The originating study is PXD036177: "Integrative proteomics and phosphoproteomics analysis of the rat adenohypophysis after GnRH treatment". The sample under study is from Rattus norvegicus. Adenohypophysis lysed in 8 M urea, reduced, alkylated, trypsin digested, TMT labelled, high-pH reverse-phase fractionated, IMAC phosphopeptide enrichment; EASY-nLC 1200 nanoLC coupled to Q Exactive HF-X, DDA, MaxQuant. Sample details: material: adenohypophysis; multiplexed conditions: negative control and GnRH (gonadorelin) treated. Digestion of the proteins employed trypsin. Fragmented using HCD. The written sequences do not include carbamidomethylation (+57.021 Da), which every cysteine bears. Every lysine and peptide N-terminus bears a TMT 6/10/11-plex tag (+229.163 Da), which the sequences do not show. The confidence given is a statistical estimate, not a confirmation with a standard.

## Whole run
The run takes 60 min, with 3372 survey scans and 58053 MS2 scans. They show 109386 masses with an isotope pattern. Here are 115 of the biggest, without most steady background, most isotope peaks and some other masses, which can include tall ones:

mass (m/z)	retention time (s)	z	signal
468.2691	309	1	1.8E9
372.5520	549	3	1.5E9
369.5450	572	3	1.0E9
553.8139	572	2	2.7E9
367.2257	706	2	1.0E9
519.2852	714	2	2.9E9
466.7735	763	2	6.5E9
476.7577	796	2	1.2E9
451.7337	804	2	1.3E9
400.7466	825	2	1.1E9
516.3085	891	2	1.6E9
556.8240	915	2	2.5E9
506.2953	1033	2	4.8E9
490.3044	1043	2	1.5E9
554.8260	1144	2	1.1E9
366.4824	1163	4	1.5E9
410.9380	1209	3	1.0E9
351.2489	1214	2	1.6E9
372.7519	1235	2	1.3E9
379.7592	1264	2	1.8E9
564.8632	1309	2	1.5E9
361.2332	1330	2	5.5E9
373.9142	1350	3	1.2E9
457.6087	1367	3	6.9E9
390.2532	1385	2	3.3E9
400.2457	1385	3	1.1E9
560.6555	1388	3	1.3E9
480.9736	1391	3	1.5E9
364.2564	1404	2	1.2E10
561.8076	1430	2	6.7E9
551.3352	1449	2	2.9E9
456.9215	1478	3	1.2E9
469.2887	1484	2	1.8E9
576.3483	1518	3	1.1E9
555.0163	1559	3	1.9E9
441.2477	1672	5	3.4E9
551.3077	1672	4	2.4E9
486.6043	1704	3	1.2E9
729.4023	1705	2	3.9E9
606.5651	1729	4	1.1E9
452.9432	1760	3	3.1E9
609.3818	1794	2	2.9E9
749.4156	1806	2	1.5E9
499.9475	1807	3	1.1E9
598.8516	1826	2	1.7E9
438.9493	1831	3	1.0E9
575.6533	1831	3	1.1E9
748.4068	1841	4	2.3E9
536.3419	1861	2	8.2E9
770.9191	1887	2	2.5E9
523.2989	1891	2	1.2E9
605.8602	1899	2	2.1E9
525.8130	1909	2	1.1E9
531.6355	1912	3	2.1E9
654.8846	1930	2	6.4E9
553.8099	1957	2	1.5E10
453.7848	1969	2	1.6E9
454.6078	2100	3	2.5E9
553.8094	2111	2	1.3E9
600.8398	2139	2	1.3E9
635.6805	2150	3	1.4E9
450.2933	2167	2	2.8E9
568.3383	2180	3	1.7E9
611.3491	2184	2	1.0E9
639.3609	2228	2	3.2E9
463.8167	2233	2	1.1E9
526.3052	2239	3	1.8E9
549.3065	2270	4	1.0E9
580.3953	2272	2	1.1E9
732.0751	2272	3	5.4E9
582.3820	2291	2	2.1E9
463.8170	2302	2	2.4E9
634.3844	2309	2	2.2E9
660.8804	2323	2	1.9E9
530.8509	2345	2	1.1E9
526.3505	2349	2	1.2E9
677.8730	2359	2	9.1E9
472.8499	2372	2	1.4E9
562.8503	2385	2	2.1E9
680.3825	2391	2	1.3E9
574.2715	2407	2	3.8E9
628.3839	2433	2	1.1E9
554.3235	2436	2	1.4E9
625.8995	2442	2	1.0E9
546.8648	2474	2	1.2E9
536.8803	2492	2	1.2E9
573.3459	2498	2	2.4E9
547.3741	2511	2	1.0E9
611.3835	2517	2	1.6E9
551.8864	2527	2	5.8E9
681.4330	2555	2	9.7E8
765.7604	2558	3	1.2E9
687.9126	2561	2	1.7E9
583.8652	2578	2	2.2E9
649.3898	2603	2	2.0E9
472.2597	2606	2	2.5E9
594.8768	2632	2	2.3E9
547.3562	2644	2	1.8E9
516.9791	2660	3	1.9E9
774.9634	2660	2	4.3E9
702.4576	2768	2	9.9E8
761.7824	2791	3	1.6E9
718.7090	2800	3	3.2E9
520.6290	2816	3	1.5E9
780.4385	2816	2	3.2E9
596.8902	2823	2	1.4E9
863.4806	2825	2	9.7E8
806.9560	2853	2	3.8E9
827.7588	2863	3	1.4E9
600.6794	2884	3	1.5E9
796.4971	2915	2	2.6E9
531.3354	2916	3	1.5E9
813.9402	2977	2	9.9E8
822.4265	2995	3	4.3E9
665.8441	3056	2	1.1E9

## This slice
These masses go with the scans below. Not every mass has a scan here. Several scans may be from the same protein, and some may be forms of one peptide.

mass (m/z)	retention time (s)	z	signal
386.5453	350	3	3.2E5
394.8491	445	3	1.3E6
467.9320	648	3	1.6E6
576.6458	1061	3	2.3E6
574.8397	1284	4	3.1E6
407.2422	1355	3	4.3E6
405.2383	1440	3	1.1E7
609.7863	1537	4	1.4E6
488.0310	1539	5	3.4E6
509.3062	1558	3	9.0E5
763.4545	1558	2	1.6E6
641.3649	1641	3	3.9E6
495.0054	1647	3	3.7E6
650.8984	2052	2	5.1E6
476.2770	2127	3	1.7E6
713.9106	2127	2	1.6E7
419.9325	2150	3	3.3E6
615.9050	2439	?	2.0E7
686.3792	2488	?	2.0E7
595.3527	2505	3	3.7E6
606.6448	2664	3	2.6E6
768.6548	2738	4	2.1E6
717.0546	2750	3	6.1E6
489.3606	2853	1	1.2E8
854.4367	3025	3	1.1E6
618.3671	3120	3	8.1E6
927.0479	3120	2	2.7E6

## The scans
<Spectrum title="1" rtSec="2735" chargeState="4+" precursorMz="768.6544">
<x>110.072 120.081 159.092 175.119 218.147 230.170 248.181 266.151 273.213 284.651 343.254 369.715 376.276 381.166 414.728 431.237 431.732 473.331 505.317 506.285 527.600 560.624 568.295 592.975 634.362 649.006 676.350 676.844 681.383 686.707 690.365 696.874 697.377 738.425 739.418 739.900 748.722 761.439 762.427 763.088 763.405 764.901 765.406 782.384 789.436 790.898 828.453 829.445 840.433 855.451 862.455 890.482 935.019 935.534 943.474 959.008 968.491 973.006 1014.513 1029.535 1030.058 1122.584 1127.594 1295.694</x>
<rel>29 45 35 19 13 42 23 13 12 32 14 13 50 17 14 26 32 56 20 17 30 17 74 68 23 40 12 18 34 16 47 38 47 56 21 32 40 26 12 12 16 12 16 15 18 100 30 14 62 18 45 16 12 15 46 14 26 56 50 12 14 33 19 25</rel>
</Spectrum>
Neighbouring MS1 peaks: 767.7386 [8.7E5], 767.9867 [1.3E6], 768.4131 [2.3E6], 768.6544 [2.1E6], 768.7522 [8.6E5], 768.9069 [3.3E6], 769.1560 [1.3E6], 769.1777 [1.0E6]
Peak identities:
- y1, 175.119
- y3, 431.237
- y4, 568.295
- y4++, 284.651
- y5, 681.383
- y6, 828.453
- y6++, 414.728
- y7, 943.474
- y8, 1014.513
- y9, 1127.594
- y11, 1295.694
- y12++, 696.874
- b5, 855.451
- b6++, 506.285
- b9++, 676.844
- b11++, 790.898
- b11+++, 527.600
- b12++, 840.433
- b12+++, 560.624
- b13+++, 592.975
- b15++, 973.006
- b15+++, 649.006
- b16+++, 686.707
- b18++, 1122.584
- b18+++, 748.722
- b11-NH3++, 782.384
- internal PPA, 266.151
- immonium H, 110.072
- immonium F, 120.081
- tag ion, 230.170
- y12++ iso1, 697.377
Interpretation: ERPQDRPEDLDVPPALADFIHQQR
Probability correct: 99%
Close rivals: none close

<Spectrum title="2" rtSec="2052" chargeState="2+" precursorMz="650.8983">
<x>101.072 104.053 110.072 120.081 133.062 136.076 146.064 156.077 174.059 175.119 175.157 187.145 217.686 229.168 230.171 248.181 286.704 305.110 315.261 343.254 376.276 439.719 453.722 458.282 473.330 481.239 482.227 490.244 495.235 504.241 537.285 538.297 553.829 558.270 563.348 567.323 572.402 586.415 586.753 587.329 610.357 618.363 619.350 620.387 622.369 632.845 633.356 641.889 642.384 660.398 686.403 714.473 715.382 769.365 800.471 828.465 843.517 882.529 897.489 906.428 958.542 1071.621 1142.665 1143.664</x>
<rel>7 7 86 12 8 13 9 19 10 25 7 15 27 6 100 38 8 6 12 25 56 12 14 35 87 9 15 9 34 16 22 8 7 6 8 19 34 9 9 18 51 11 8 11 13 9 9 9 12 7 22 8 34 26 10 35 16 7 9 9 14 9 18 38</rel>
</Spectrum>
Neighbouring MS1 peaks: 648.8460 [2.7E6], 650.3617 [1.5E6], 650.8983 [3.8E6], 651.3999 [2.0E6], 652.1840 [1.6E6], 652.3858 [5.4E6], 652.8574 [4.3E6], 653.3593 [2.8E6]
Peak identities:
- y1, 376.276
- y2, 473.330
- y3, 586.415
- y4, 714.473
- y5, 843.517
- y6, 958.542
- b1, 343.254
- b2, 458.282
- b3, 587.329
- b4, 715.382
- b5, 828.465
- a1, 315.261
- a5, 800.471
- precursor-H2O++, 641.889
- precursor-NH3++, 642.384
- immonium Q, 101.072
- tag ion, 230.171
Interpretation: LDEQLPK
Probability correct: 99%
Close rivals: none close

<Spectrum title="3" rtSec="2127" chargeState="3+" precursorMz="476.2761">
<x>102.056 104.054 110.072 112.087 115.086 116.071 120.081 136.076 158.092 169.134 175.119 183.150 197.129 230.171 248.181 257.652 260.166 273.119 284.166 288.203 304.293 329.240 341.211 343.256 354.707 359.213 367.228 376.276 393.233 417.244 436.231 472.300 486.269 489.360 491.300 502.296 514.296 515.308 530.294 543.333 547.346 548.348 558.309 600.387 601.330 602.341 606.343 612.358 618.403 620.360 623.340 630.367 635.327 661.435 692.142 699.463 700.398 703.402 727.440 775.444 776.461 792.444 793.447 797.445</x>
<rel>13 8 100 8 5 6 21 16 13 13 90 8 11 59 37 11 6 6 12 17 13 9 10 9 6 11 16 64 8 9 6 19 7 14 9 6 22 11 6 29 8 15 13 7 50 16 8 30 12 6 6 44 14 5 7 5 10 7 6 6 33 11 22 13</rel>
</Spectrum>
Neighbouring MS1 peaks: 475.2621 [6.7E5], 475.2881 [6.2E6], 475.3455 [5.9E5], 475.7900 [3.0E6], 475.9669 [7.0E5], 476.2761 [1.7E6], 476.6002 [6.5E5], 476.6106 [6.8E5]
Peak identities:
- y1, 175.119
- y2, 288.203
- y3, 417.244
- y4, 514.296
- y4++, 257.652
- y5, 601.330
- y6, 700.398
- y7, 797.445
- b1, 359.213
- b2, 472.300
- b3, 543.333
- b4, 630.367
- y1-NH3, 158.092
- b4-H2O, 612.358
- internal PVSPEL, 623.340
- immonium E, 102.056
- immonium R-NH3, 112.087
- tag ion, 230.171
Interpretation: ELASPVSPELR
Probability correct: 99%
Close rivals: none close

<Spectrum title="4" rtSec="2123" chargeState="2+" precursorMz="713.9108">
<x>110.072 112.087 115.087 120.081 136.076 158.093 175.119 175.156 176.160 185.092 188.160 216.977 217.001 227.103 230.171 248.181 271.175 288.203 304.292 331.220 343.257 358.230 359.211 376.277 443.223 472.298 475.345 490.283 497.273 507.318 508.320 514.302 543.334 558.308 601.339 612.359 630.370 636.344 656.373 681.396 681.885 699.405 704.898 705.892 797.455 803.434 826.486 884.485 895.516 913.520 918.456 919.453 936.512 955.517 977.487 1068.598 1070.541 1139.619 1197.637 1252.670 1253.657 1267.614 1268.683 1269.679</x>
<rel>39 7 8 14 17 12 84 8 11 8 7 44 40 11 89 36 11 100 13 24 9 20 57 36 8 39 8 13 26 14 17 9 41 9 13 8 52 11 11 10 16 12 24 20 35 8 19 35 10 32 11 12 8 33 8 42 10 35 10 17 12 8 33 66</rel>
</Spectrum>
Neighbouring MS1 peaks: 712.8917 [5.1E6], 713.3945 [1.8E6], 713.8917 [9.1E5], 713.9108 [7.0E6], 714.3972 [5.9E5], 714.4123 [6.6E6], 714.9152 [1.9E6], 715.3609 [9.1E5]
The same neutral mass as scan 3, in a different charge state and at about the same time. Recurring here: scan 3's b2, b3, b4, y1, y2, y4, y5 and y7.
Peak identities:
- y1, 175.119
- y2, 288.203
- y4, 514.302
- y5, 601.339
- y7, 797.455
- y8, 884.485
- y9, 955.517
- y10, 1068.598
- b1, 359.211
- b2, 472.298
- b3, 543.334
- b4, 630.370
- b6, 826.486
- b7, 913.520
- b9, 1139.619
- y1-NH3, 158.093
- y2-NH3, 271.175
- y4-NH3, 497.273
- b4-H2O, 612.359
- b7-H2O, 895.516
- a1, 331.220
- precursor-H2O++, 704.898
- internal SP, 185.092
- internal PE, 227.103
- immonium R-NH3, 112.087
- tag ion, 230.171
Interpretation: ELASPVSPELR
Probability correct: 99%
Close rivals: none close

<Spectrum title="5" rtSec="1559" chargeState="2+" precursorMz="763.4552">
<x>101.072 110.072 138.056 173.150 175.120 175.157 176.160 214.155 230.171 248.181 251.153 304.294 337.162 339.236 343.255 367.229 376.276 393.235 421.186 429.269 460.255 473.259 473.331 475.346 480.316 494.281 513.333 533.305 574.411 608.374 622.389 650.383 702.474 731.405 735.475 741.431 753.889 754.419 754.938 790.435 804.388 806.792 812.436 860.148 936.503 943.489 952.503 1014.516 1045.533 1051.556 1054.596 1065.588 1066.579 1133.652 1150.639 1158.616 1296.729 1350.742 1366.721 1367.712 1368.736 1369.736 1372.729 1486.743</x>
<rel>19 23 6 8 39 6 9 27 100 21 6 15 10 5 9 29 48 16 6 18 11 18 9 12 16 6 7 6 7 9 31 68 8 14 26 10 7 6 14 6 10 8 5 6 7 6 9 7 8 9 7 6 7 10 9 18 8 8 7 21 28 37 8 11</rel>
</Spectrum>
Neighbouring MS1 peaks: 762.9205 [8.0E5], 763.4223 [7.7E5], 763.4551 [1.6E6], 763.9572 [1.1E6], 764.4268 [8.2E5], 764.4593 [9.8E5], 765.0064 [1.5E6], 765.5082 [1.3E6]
Peak identities:
- y1, 376.276
- y2, 475.346
- y3, 574.411
- y4, 702.474
- y8, 1133.652
- b1, 393.235
- b2, 494.281
- b6, 952.503
- b7, 1051.556
- b8, 1150.639
- precursor-NH3++, 754.938
- immonium Q, 101.072
- tag ion, 230.171
Interpretation: YTTTQQVVK
Probability correct: 99%
Close rivals: none close

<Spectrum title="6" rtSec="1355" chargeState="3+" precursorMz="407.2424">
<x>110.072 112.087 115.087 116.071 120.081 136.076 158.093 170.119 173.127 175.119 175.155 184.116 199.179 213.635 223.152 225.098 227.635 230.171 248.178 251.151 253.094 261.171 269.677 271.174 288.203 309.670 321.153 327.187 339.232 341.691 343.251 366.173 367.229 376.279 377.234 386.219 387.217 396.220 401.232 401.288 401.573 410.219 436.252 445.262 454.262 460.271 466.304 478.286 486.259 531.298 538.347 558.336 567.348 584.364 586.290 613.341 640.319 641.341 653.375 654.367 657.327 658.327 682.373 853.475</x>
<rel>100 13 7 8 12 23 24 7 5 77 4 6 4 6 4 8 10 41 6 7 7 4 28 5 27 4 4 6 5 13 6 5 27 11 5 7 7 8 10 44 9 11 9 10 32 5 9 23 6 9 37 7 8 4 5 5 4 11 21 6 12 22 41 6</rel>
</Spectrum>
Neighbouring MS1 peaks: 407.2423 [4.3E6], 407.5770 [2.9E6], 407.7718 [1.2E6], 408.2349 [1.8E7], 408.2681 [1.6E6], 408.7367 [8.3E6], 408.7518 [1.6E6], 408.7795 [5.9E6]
Peak identities:
- y1, 175.119
- y2, 288.203
- y3, 401.288
- y4, 538.347
- y4++, 269.677
- y5, 653.375
- y5++, 327.187
- b1, 367.229
- b1++, 184.116
- b2, 454.262
- b2++, 227.635
- b3, 567.348
- b4, 682.373
- b4++, 341.691
- b5++, 410.219
- y1-NH3, 158.093
- y2-NH3, 271.174
- b2-H2O, 436.252
- a1, 339.232
- internal DH-CO, 225.098
- internal HL, 251.151
- internal DH, 253.094
- immonium H, 110.072
- immonium R-NH3, 112.087
- tag ion, 230.171
Interpretation: HSLDHLLR
Probability correct: 99%
Close rivals: none close

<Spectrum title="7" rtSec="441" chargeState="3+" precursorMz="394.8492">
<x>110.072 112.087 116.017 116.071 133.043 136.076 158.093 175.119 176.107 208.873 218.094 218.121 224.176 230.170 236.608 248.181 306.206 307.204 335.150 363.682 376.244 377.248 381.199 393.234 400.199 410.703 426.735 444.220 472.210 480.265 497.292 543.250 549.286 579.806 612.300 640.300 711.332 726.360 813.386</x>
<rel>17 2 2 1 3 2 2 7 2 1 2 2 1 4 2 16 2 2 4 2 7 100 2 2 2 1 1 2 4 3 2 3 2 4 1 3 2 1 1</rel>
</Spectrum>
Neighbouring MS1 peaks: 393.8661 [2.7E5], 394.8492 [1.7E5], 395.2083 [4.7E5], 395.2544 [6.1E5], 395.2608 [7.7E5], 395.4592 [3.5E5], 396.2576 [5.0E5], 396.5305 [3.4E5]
Peak identities:
- y1, 175.119
- y2, 335.150
- y3, 472.210
- y3++, 236.608
- y4, 543.250
- b1, 393.234
- b2, 480.265
- b3, 640.300
- b4, 711.332
- y1-NH3, 158.093
- a3, 612.300
- immonium H, 110.072
- immonium R-NH3, 112.087
- immonium C(cam), 133.043
- immonium Y, 136.076
- tag ion, 230.170
Interpretation: YSCAHCR
Probability correct: 99%
Close rivals: none close

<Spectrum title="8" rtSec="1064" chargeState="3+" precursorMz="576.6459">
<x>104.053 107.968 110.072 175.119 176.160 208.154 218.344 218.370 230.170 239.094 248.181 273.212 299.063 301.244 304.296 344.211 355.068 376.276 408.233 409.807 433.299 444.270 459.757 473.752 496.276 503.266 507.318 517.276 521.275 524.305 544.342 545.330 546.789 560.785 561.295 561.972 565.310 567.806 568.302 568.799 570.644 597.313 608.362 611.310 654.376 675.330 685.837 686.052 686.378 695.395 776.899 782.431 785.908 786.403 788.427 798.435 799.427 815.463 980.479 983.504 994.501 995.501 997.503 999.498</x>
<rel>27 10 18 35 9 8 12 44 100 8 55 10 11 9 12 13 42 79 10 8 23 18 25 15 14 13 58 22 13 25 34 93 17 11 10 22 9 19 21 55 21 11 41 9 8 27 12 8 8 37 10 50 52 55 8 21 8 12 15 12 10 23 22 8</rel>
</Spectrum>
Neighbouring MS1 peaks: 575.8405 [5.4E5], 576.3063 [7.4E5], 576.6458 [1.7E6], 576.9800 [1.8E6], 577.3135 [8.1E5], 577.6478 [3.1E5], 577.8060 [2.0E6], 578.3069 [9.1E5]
Peak identities:
- y1, 376.276
- y2, 507.318
- y3, 608.362
- y4, 695.395
- y5, 782.431
- b6, 815.463
- b6++, 408.233
- b7++, 473.752
- b8++, 517.276
- b9++, 560.785
- b10++, 611.310
- b4-NH3, 654.376
- b6-NH3, 798.435
- precursor-H2O+++, 570.644
- immonium M, 104.053
- tag ion, 230.170
Interpretation: RTPSSGMSSTMK
Probability correct: 99%
Close rivals: none close

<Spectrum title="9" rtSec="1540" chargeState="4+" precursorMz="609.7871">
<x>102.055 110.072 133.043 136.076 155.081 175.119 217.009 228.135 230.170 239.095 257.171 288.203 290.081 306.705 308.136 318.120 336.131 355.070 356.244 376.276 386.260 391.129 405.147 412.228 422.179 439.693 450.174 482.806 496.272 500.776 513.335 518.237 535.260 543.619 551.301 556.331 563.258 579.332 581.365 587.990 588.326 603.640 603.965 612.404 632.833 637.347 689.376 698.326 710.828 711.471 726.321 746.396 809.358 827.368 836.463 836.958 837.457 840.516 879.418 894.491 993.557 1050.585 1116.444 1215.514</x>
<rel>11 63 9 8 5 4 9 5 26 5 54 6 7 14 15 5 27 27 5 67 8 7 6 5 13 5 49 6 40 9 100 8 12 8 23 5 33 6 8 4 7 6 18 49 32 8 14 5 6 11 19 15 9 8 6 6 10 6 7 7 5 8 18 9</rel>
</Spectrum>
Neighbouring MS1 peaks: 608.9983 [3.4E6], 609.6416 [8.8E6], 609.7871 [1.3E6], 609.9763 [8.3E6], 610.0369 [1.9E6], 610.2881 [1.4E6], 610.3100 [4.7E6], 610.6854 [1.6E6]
Peak identities:
- y1, 376.276
- y3, 637.347
- y8++, 710.828
- b5, 879.418
- immonium E, 102.055
- immonium H, 110.072
- immonium C(cam), 133.043
- immonium Y, 136.076
- tag ion, 230.170
Interpretation: EFMNQHWYHCHTCK
Probability correct: 90%
Close rivals: none close

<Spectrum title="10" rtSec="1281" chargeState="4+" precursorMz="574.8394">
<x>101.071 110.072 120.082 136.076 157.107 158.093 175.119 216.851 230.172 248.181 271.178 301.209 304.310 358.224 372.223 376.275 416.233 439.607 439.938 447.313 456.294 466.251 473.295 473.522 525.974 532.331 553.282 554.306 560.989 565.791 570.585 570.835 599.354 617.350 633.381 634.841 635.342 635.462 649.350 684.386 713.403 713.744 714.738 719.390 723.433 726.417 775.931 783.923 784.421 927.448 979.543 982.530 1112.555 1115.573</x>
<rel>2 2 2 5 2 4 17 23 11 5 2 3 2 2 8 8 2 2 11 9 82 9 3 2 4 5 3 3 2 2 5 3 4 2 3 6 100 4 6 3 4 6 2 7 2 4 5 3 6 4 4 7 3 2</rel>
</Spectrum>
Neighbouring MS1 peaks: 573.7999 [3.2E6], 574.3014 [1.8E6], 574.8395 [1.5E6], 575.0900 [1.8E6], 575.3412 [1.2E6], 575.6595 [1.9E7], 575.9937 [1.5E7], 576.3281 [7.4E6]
Peak identities: nothing assigned
Interpretation: unidentified

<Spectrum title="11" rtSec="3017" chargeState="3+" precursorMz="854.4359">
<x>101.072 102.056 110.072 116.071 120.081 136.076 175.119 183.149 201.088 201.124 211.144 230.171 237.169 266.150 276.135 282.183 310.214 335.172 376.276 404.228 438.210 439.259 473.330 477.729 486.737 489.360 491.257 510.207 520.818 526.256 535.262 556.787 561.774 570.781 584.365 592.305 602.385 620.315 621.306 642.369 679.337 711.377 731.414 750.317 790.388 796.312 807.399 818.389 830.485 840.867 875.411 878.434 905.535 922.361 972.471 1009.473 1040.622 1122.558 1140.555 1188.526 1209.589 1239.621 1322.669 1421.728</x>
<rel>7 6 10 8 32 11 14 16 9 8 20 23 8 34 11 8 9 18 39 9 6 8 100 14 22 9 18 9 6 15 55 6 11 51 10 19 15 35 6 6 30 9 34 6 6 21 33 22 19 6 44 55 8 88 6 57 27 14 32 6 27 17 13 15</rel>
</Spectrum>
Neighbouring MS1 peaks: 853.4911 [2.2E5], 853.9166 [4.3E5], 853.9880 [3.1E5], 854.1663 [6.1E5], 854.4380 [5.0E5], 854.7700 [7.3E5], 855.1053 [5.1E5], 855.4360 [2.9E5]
Peak identities:
- y1, 175.119
- y3, 404.228
- y4, 491.257
- y5, 592.305
- y6, 679.337
- y7, 807.399
- y8, 878.434
- y9, 1009.473
- y10, 1122.558
- y11, 1209.589
- y12, 1322.669
- y13++, 711.377
- b5, 818.389
- b6, 875.411
- b7, 972.471
- b9, 1140.555
- b10, 1239.621
- a5, 790.388
- internal PPA, 266.150
- immonium Q, 101.072
- immonium E, 102.056
- tag ion, 230.171
Interpretation: GWETDGPPAVLSIMAQSTSTQR
Probability correct: 99%
Close rivals: none close

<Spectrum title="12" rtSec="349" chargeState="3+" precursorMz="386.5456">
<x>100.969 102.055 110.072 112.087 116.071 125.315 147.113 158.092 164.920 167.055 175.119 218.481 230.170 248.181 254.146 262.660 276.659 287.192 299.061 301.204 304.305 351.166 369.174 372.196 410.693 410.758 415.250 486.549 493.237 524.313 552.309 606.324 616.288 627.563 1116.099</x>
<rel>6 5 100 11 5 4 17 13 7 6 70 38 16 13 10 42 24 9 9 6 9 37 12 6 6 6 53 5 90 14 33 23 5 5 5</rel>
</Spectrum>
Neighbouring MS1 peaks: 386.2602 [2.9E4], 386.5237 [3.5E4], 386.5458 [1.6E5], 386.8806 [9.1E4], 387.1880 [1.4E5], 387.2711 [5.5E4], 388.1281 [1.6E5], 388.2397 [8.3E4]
Peak identities:
- y1, 175.119
- y5, 493.237
- y6, 606.324
- y7++, 372.196
- b1, 287.192
- b2, 415.250
- b3, 552.309
- b3++, 276.659
- y1-NH3, 158.092
- a3, 524.313
- immonium H, 110.072
- immonium R-NH3, 112.087
- tag ion, 230.170
Interpretation: GQHLGSSSR
Probability correct: 95%
Close rivals: none close

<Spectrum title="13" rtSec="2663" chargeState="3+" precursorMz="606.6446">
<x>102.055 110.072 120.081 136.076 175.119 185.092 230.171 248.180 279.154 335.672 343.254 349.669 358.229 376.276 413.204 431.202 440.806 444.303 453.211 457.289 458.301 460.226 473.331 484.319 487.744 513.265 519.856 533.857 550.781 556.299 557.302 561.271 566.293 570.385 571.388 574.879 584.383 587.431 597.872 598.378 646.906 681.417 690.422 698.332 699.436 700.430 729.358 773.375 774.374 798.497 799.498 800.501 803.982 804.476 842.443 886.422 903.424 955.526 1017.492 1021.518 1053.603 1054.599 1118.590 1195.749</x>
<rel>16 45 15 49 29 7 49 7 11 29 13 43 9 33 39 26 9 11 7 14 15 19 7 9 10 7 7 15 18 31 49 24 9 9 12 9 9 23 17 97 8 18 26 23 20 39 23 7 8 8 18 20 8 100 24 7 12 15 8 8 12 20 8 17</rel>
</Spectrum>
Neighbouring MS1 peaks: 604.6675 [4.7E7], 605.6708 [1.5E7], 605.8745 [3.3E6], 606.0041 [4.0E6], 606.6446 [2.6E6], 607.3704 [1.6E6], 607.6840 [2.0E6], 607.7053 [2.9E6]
Peak identities:
- y1, 175.119
- y3, 453.211
- y4, 566.293
- y5, 729.358
- y6, 842.443
- y7, 955.526
- y8, 1118.590
- b2, 460.226
- b3, 561.271
- b4, 698.332
- b4++, 349.669
- b5++, 431.202
- b6++, 487.744
- immonium H, 110.072
- immonium Y, 136.076
- tag ion, 230.171
Interpretation: DDTHYLLYIYDR as its M+2 isotope
Probability correct: 99%
Close rivals: none close

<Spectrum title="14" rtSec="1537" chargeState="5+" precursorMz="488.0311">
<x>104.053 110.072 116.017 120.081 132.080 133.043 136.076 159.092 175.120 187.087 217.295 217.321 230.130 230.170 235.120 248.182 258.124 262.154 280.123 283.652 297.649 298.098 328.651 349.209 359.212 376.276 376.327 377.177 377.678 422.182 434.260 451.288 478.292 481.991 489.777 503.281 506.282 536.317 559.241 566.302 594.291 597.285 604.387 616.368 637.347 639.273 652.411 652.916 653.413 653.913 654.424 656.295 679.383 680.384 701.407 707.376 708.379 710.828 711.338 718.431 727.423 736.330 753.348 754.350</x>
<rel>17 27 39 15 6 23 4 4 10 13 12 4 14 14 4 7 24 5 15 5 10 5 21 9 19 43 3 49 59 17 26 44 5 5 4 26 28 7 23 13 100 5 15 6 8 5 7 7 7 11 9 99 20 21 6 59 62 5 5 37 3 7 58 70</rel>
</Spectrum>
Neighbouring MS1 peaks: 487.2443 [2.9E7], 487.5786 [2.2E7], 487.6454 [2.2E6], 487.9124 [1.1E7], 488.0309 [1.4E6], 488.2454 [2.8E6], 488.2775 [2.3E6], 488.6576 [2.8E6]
Peak identities:
- y1, 376.276
- y8++, 710.828
- b1, 359.212
- b2, 506.282
- immonium M, 104.053
- immonium H, 110.072
- immonium F, 120.081
- immonium C(cam), 133.043
- immonium Y, 136.076
- immonium W, 159.092
- tag ion, 230.170
Interpretation: EFMNQHWYHCHTCK
Probability correct: 90%
Close rivals: none close
Probable second peptide in the scan: GFCLPPHCSR (3+, m/z 487.24): y1 175.120, y2 262.154, y3 422.182, b2 434.260, y4 559.241, b3 594.291, y5 656.295, b4 707.376, y6 753.348

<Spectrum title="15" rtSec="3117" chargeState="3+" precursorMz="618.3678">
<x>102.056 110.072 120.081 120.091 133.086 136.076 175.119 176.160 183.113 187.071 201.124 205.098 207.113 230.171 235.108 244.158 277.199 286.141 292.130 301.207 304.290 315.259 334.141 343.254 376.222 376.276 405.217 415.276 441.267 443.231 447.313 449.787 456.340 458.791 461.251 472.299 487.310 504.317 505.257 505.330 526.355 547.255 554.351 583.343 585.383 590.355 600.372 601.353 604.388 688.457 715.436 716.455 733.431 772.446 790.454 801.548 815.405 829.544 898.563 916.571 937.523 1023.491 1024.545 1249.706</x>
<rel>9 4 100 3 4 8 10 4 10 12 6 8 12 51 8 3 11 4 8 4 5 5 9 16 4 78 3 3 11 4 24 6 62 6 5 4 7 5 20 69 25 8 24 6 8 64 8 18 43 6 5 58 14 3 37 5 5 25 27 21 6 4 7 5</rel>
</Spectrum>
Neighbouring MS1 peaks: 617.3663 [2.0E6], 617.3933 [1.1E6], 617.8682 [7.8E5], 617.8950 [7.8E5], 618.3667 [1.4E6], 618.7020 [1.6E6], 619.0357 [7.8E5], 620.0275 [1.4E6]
Peak identities:
- y1, 376.276
- y3, 604.388
- y4, 733.431
- y5, 790.454
- y6, 937.523
- y7, 1024.545
- b1, 343.254
- b2, 456.340
- b4, 716.455
- b5, 829.544
- b6, 916.571
- b9, 1249.706
- y2-H2O, 487.310
- y2-H2O++, 244.158
- y5-H2O, 772.446
- b6-H2O, 898.563
- a1, 315.259
- a4, 688.457
- a5, 801.548
- internal LS-H2O, 183.113
- internal GE, 187.071
- internal LS, 201.124
- internal FG, 205.098
- internal SF-CO, 207.113
- internal SF, 235.108
- internal GEV, 286.141
- internal SFG, 292.130
- internal FGE, 334.141
- internal LSFG, 405.217
- immonium E, 102.056
- immonium F, 120.081
- immonium Y, 136.076
- tag ion, 230.171
Interpretation: IIPYLSFGEVEK
Probability correct: 99%
Close rivals: none close

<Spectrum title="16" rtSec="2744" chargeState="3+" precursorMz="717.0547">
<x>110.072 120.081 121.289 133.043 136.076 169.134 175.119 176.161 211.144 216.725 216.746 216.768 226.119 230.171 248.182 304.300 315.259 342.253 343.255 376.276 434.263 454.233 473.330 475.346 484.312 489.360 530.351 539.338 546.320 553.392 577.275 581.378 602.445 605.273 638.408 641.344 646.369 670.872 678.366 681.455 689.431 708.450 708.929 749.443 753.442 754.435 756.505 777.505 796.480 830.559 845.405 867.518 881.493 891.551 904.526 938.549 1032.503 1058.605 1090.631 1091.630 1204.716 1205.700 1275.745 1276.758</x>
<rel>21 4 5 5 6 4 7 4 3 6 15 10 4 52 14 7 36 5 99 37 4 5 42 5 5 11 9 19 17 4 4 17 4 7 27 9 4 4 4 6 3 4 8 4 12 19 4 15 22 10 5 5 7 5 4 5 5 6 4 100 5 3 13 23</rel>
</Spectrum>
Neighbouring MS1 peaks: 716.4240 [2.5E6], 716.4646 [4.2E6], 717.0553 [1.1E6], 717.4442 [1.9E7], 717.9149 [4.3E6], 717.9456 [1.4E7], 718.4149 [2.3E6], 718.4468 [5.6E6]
Peak identities:
- y1, 175.119
- y5, 581.378
- y7, 777.505
- y8, 891.551
- b4, 641.344
- b5, 754.435
- b6, 867.518
- b7, 938.549
- immonium C(cam), 133.043
- tag ion, 230.171
Interpretation: EPQGIIACCNPVPPLVR
Probability correct: 90%
Close rivals: none close

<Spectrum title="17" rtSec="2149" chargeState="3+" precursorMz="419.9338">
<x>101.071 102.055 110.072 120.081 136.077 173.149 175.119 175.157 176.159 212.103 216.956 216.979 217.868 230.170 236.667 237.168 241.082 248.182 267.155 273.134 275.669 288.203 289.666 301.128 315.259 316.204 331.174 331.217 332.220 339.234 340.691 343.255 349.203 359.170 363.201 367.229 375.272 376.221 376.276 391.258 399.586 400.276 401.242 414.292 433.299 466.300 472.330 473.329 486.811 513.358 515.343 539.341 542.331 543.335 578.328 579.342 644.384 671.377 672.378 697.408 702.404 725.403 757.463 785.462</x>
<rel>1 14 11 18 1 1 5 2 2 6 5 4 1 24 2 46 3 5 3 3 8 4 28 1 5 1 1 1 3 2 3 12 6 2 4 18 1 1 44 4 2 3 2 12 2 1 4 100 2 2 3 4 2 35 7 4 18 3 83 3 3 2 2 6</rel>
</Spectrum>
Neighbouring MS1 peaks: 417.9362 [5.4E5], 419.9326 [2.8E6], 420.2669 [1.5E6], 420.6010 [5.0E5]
Peak identities:
- y1, 376.276
- y2, 473.329
- y2++, 237.168
- b1, 343.255
- b2, 414.292
- b3, 543.335
- b4, 672.378
- b5, 785.462
- a1, 315.259
- a3, 515.343
- a4, 644.384
- a5, 757.463
- immonium E, 102.055
- tag ion, 230.170
Interpretation: IAEELPK
Probability correct: 90%
Close rivals: LAEEIPK (5%)
Leucine and isoleucine cannot be told apart here.

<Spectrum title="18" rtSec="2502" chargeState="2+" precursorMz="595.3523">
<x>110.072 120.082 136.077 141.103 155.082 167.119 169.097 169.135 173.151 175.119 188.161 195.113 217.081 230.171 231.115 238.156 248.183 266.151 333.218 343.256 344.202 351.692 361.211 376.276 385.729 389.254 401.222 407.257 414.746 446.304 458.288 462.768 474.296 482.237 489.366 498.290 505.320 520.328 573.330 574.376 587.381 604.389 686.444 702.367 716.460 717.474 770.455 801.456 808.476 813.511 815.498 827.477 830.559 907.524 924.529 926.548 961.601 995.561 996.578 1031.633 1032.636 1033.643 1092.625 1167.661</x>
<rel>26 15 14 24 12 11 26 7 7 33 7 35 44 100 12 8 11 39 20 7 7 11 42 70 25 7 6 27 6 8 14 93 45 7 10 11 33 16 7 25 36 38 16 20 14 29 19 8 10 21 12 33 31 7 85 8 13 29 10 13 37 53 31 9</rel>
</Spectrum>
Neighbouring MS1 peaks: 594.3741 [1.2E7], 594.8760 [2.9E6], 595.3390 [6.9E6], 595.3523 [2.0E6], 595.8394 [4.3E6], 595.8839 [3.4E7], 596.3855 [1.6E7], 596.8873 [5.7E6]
Peak identities: nothing assigned
Interpretation: not identified

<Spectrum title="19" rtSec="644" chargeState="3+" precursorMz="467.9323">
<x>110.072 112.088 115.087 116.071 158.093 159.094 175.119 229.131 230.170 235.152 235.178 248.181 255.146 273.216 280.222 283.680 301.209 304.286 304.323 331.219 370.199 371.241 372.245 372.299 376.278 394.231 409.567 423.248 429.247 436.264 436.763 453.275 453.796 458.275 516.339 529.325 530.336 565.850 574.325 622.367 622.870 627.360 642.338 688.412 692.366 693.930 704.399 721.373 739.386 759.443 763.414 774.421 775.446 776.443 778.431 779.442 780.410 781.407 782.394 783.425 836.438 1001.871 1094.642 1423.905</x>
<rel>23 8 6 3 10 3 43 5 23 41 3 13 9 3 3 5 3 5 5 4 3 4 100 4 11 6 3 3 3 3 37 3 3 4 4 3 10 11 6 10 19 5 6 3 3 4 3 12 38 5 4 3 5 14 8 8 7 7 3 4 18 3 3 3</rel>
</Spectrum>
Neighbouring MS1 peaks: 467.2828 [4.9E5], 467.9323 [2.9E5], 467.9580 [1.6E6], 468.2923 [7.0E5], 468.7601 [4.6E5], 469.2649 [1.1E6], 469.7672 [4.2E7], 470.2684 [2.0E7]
Peak identities:
- y1, 175.119
- y5, 642.338
- y6, 739.386
- y6++, 370.199
- y7, 836.438
- b1, 301.209
- b2, 372.245
- y1-NH3, 158.093
- y6-H2O, 721.373
- a1, 273.216
- immonium H, 110.072
- immonium R-NH3, 112.088
- tag ion, 230.170
- y1-NH3 iso1, 159.094
Interpretation: AAPPPPTQTHR
Probability correct: 90%
Close rivals: none close

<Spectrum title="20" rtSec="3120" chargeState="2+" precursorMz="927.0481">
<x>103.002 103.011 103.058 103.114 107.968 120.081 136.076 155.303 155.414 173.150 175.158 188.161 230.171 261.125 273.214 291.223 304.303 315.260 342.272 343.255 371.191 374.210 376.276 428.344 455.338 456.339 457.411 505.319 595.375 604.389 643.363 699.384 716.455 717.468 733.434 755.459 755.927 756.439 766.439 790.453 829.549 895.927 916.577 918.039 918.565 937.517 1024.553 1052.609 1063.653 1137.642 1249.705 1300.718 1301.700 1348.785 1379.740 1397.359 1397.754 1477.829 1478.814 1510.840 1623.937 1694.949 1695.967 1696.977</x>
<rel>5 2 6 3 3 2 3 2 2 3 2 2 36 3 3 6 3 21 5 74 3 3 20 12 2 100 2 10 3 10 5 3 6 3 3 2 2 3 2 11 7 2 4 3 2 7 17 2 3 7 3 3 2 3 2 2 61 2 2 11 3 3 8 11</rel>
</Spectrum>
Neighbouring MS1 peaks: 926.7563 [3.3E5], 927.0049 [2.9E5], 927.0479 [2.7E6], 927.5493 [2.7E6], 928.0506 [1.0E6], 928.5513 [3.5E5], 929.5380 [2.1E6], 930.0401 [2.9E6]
Same neutral mass as scan 15, in a different charge state and at about the same time. Shared peaks include scan 15's b6, b9, y1, y3, y4, y5, y6 and y7.
Peak identities:
- y1, 376.276
- y2, 505.319
- y3, 604.389
- y4, 733.434
- y5, 790.453
- y6, 937.517
- y7, 1024.553
- y8, 1137.642
- y9, 1300.718
- y10, 1397.754
- y10++, 699.384
- y11, 1510.840
- y11++, 755.927
- b1, 343.255
- b2, 456.339
- b4, 716.455
- b5, 829.549
- b6, 916.577
- b7, 1063.653
- b9, 1249.705
- b10, 1348.785
- b11, 1477.829
- y10-H2O, 1379.740
- a1, 315.260
- a2, 428.344
- precursor-H2O++, 918.039
- internal PY, 261.125
- internal IPY, 374.210
- immonium F, 120.081
- immonium Y, 136.076
- tag ion, 230.171
Interpretation: IIPYLSFGEVEK
Probability correct: 99%
Close rivals: none close

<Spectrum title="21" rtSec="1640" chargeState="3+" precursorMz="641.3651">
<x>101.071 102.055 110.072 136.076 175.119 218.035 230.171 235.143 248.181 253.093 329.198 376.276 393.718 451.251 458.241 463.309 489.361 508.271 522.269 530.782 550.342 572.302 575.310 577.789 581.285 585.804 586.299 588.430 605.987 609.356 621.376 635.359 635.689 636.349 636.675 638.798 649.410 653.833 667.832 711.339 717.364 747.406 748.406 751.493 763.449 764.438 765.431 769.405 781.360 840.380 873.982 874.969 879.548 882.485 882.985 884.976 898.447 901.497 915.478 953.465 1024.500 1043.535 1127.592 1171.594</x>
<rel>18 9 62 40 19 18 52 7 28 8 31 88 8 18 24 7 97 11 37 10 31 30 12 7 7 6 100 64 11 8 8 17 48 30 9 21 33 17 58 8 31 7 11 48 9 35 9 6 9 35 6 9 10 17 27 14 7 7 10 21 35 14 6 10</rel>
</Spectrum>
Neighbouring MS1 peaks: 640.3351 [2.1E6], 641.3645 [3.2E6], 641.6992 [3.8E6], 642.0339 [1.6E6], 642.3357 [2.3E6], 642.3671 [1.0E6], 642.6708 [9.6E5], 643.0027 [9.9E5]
Peak identities:
- y1, 376.276
- y2, 489.361
- y3, 588.430
- y4, 751.493
- y5, 879.548
- b4++, 329.198
- b5++, 393.718
- b6, 915.478
- b6++, 458.241
- b7, 1043.535
- b7++, 522.269
- b8, 1171.594
- b8++, 586.299
- b9++, 667.832
- b10++, 717.364
- b5-NH3, 769.405
- b6-NH3, 898.447
- b8-NH3++, 577.789
- precursor-H2O+++, 635.359
- precursor-NH3+++, 635.689
- immonium Q, 101.071
- immonium E, 102.055
- immonium Y, 136.076
- tag ion, 230.171
Interpretation: VRGDEEQQYVIK
Probability correct: 99%
Close rivals: none close

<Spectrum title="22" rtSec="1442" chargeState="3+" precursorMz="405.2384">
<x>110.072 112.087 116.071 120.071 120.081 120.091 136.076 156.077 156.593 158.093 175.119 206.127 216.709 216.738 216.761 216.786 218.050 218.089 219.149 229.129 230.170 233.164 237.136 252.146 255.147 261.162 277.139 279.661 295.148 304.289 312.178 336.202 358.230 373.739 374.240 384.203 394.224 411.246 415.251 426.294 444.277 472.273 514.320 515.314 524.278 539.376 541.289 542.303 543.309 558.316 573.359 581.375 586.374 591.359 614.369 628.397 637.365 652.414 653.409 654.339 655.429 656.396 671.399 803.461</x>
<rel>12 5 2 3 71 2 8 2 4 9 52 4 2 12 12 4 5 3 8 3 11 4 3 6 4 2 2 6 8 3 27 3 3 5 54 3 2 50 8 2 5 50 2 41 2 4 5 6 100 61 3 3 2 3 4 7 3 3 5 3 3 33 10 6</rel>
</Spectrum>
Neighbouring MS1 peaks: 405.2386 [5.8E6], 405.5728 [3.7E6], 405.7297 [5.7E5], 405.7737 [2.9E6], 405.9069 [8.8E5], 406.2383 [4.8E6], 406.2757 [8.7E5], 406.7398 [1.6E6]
Peak identities:
- y1, 175.119
- y2, 312.178
- y2++, 156.593
- y3, 411.246
- y3++, 206.127
- y4, 558.316
- y4++, 279.661
- y5, 671.399
- y5++, 336.202
- b2, 358.230
- b3, 415.251
- b4, 472.273
- b5, 543.309
- b6, 656.396
- b7, 803.461
- y1-NH3, 158.093
- y2-NH3, 295.148
- y3-NH3, 394.224
- y4-NH3, 541.289
- a4, 444.277
- a5, 515.314
- a6, 628.397
- internal LF-CO, 233.164
- internal VH, 237.136
- internal LF, 261.162
- internal FVH, 384.203
- immonium H, 110.072
- immonium R-NH3, 112.087
- immonium F, 120.081
- tag ion, 230.170
Interpretation: GAGGALFVHR
Probability correct: 99%
Close rivals: none close

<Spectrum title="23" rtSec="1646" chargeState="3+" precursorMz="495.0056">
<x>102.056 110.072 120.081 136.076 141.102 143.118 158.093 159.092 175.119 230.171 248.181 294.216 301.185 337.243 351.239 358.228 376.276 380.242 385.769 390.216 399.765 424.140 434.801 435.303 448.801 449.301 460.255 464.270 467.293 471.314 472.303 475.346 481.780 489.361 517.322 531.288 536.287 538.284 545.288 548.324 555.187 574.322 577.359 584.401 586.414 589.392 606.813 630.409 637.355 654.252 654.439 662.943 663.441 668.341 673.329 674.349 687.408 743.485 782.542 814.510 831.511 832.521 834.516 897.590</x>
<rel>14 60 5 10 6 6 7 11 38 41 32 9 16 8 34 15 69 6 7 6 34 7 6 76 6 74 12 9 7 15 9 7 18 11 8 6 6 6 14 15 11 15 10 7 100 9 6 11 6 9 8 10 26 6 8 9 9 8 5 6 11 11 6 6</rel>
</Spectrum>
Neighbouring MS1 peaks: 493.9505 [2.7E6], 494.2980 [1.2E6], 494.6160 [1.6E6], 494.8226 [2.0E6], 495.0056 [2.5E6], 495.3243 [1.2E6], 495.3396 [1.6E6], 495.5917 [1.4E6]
Peak identities:
- y1, 376.276
- y2, 489.361
- y3, 586.414
- y5, 782.542
- b1++, 294.216
- b2++, 351.239
- b3++, 399.765
- b4, 897.590
- b4++, 449.301
- tag ion, 230.171
Interpretation: KNPVPLK
Probability correct: 99%
Close rivals: none close

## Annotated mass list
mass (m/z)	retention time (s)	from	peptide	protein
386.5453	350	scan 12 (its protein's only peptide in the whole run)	GQHLGSSSR	Med12 (rests on one peptide)
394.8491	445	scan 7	YSCAHCR	Zfp451
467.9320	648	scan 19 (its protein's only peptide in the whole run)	AAPPPPTQTHR	Fchsd2 (rests on one peptide)
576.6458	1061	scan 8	RTPSSGMSSTMK	Ubr4
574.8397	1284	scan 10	unlabelled	-
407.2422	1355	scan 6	HSLDHLLR	Exosc10
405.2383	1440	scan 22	GAGGALFVHR	Ndufv2
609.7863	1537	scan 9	EFMNQHWYHCHTCK	Ubr4
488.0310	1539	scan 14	EFMNQHWYHCHTCK	Ubr4
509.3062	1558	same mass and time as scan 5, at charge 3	YTTTQQVVK	Ubr4
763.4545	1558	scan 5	YTTTQQVVK	Ubr4
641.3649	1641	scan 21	VRGDEEQQYVIK	Zfp451
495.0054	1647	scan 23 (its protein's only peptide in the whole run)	KNPVPLK	Prdm2 (rests on one peptide)
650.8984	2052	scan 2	LDEQLPK	Zfp451
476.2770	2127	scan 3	ELASPVSPELR	Ubr4
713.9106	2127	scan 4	ELASPVSPELR	Ubr4
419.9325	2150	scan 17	IAEELPK	Exosc10 (or a close relative)
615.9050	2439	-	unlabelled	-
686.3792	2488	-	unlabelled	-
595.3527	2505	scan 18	unlabelled	-
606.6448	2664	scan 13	DDTHYLLYIYDR as its M+2 isotope	Exosc10
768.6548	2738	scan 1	ERPQDRPEDLDVPPALADFIHQQR	Exosc10
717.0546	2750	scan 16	EPQGIIACCNPVPPLVR	Exosc10
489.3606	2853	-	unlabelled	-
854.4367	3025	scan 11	GWETDGPPAVLSIMAQSTSTQR	Ubr4
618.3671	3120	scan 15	IIPYLSFGEVEK	Ubr4
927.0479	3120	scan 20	IIPYLSFGEVEK	Ubr4

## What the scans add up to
- Scans 1, 6, 13, 16 and 17: 5 peptides of Exosome complex component 10 (Exosc10, D4A1X2). These scans cover residues 222-245, 401-408, 439-450 and 540-563 of its 885 residues. 1 of the peptides could also come from a close relative.
- Scans 2, 7 and 21: 3 peptides of E3 SUMO-protein ligase ZNF451 (Zfp451, A6IN95). These scans cover residues 630-636, 773-784 and 957-963 of its 1052 residues.
- Scans 3, 4, 5, 8, 9, 11, 14, 15 and 20: 6 peptides of E3 ubiquitin-protein ligase UBR4 (Ubr4, Q2TL32). These scans cover residues 175-185, 499-520, 1671-1684, 1731-1742, 3567-3575 and 4630-4641 of its 5194 residues.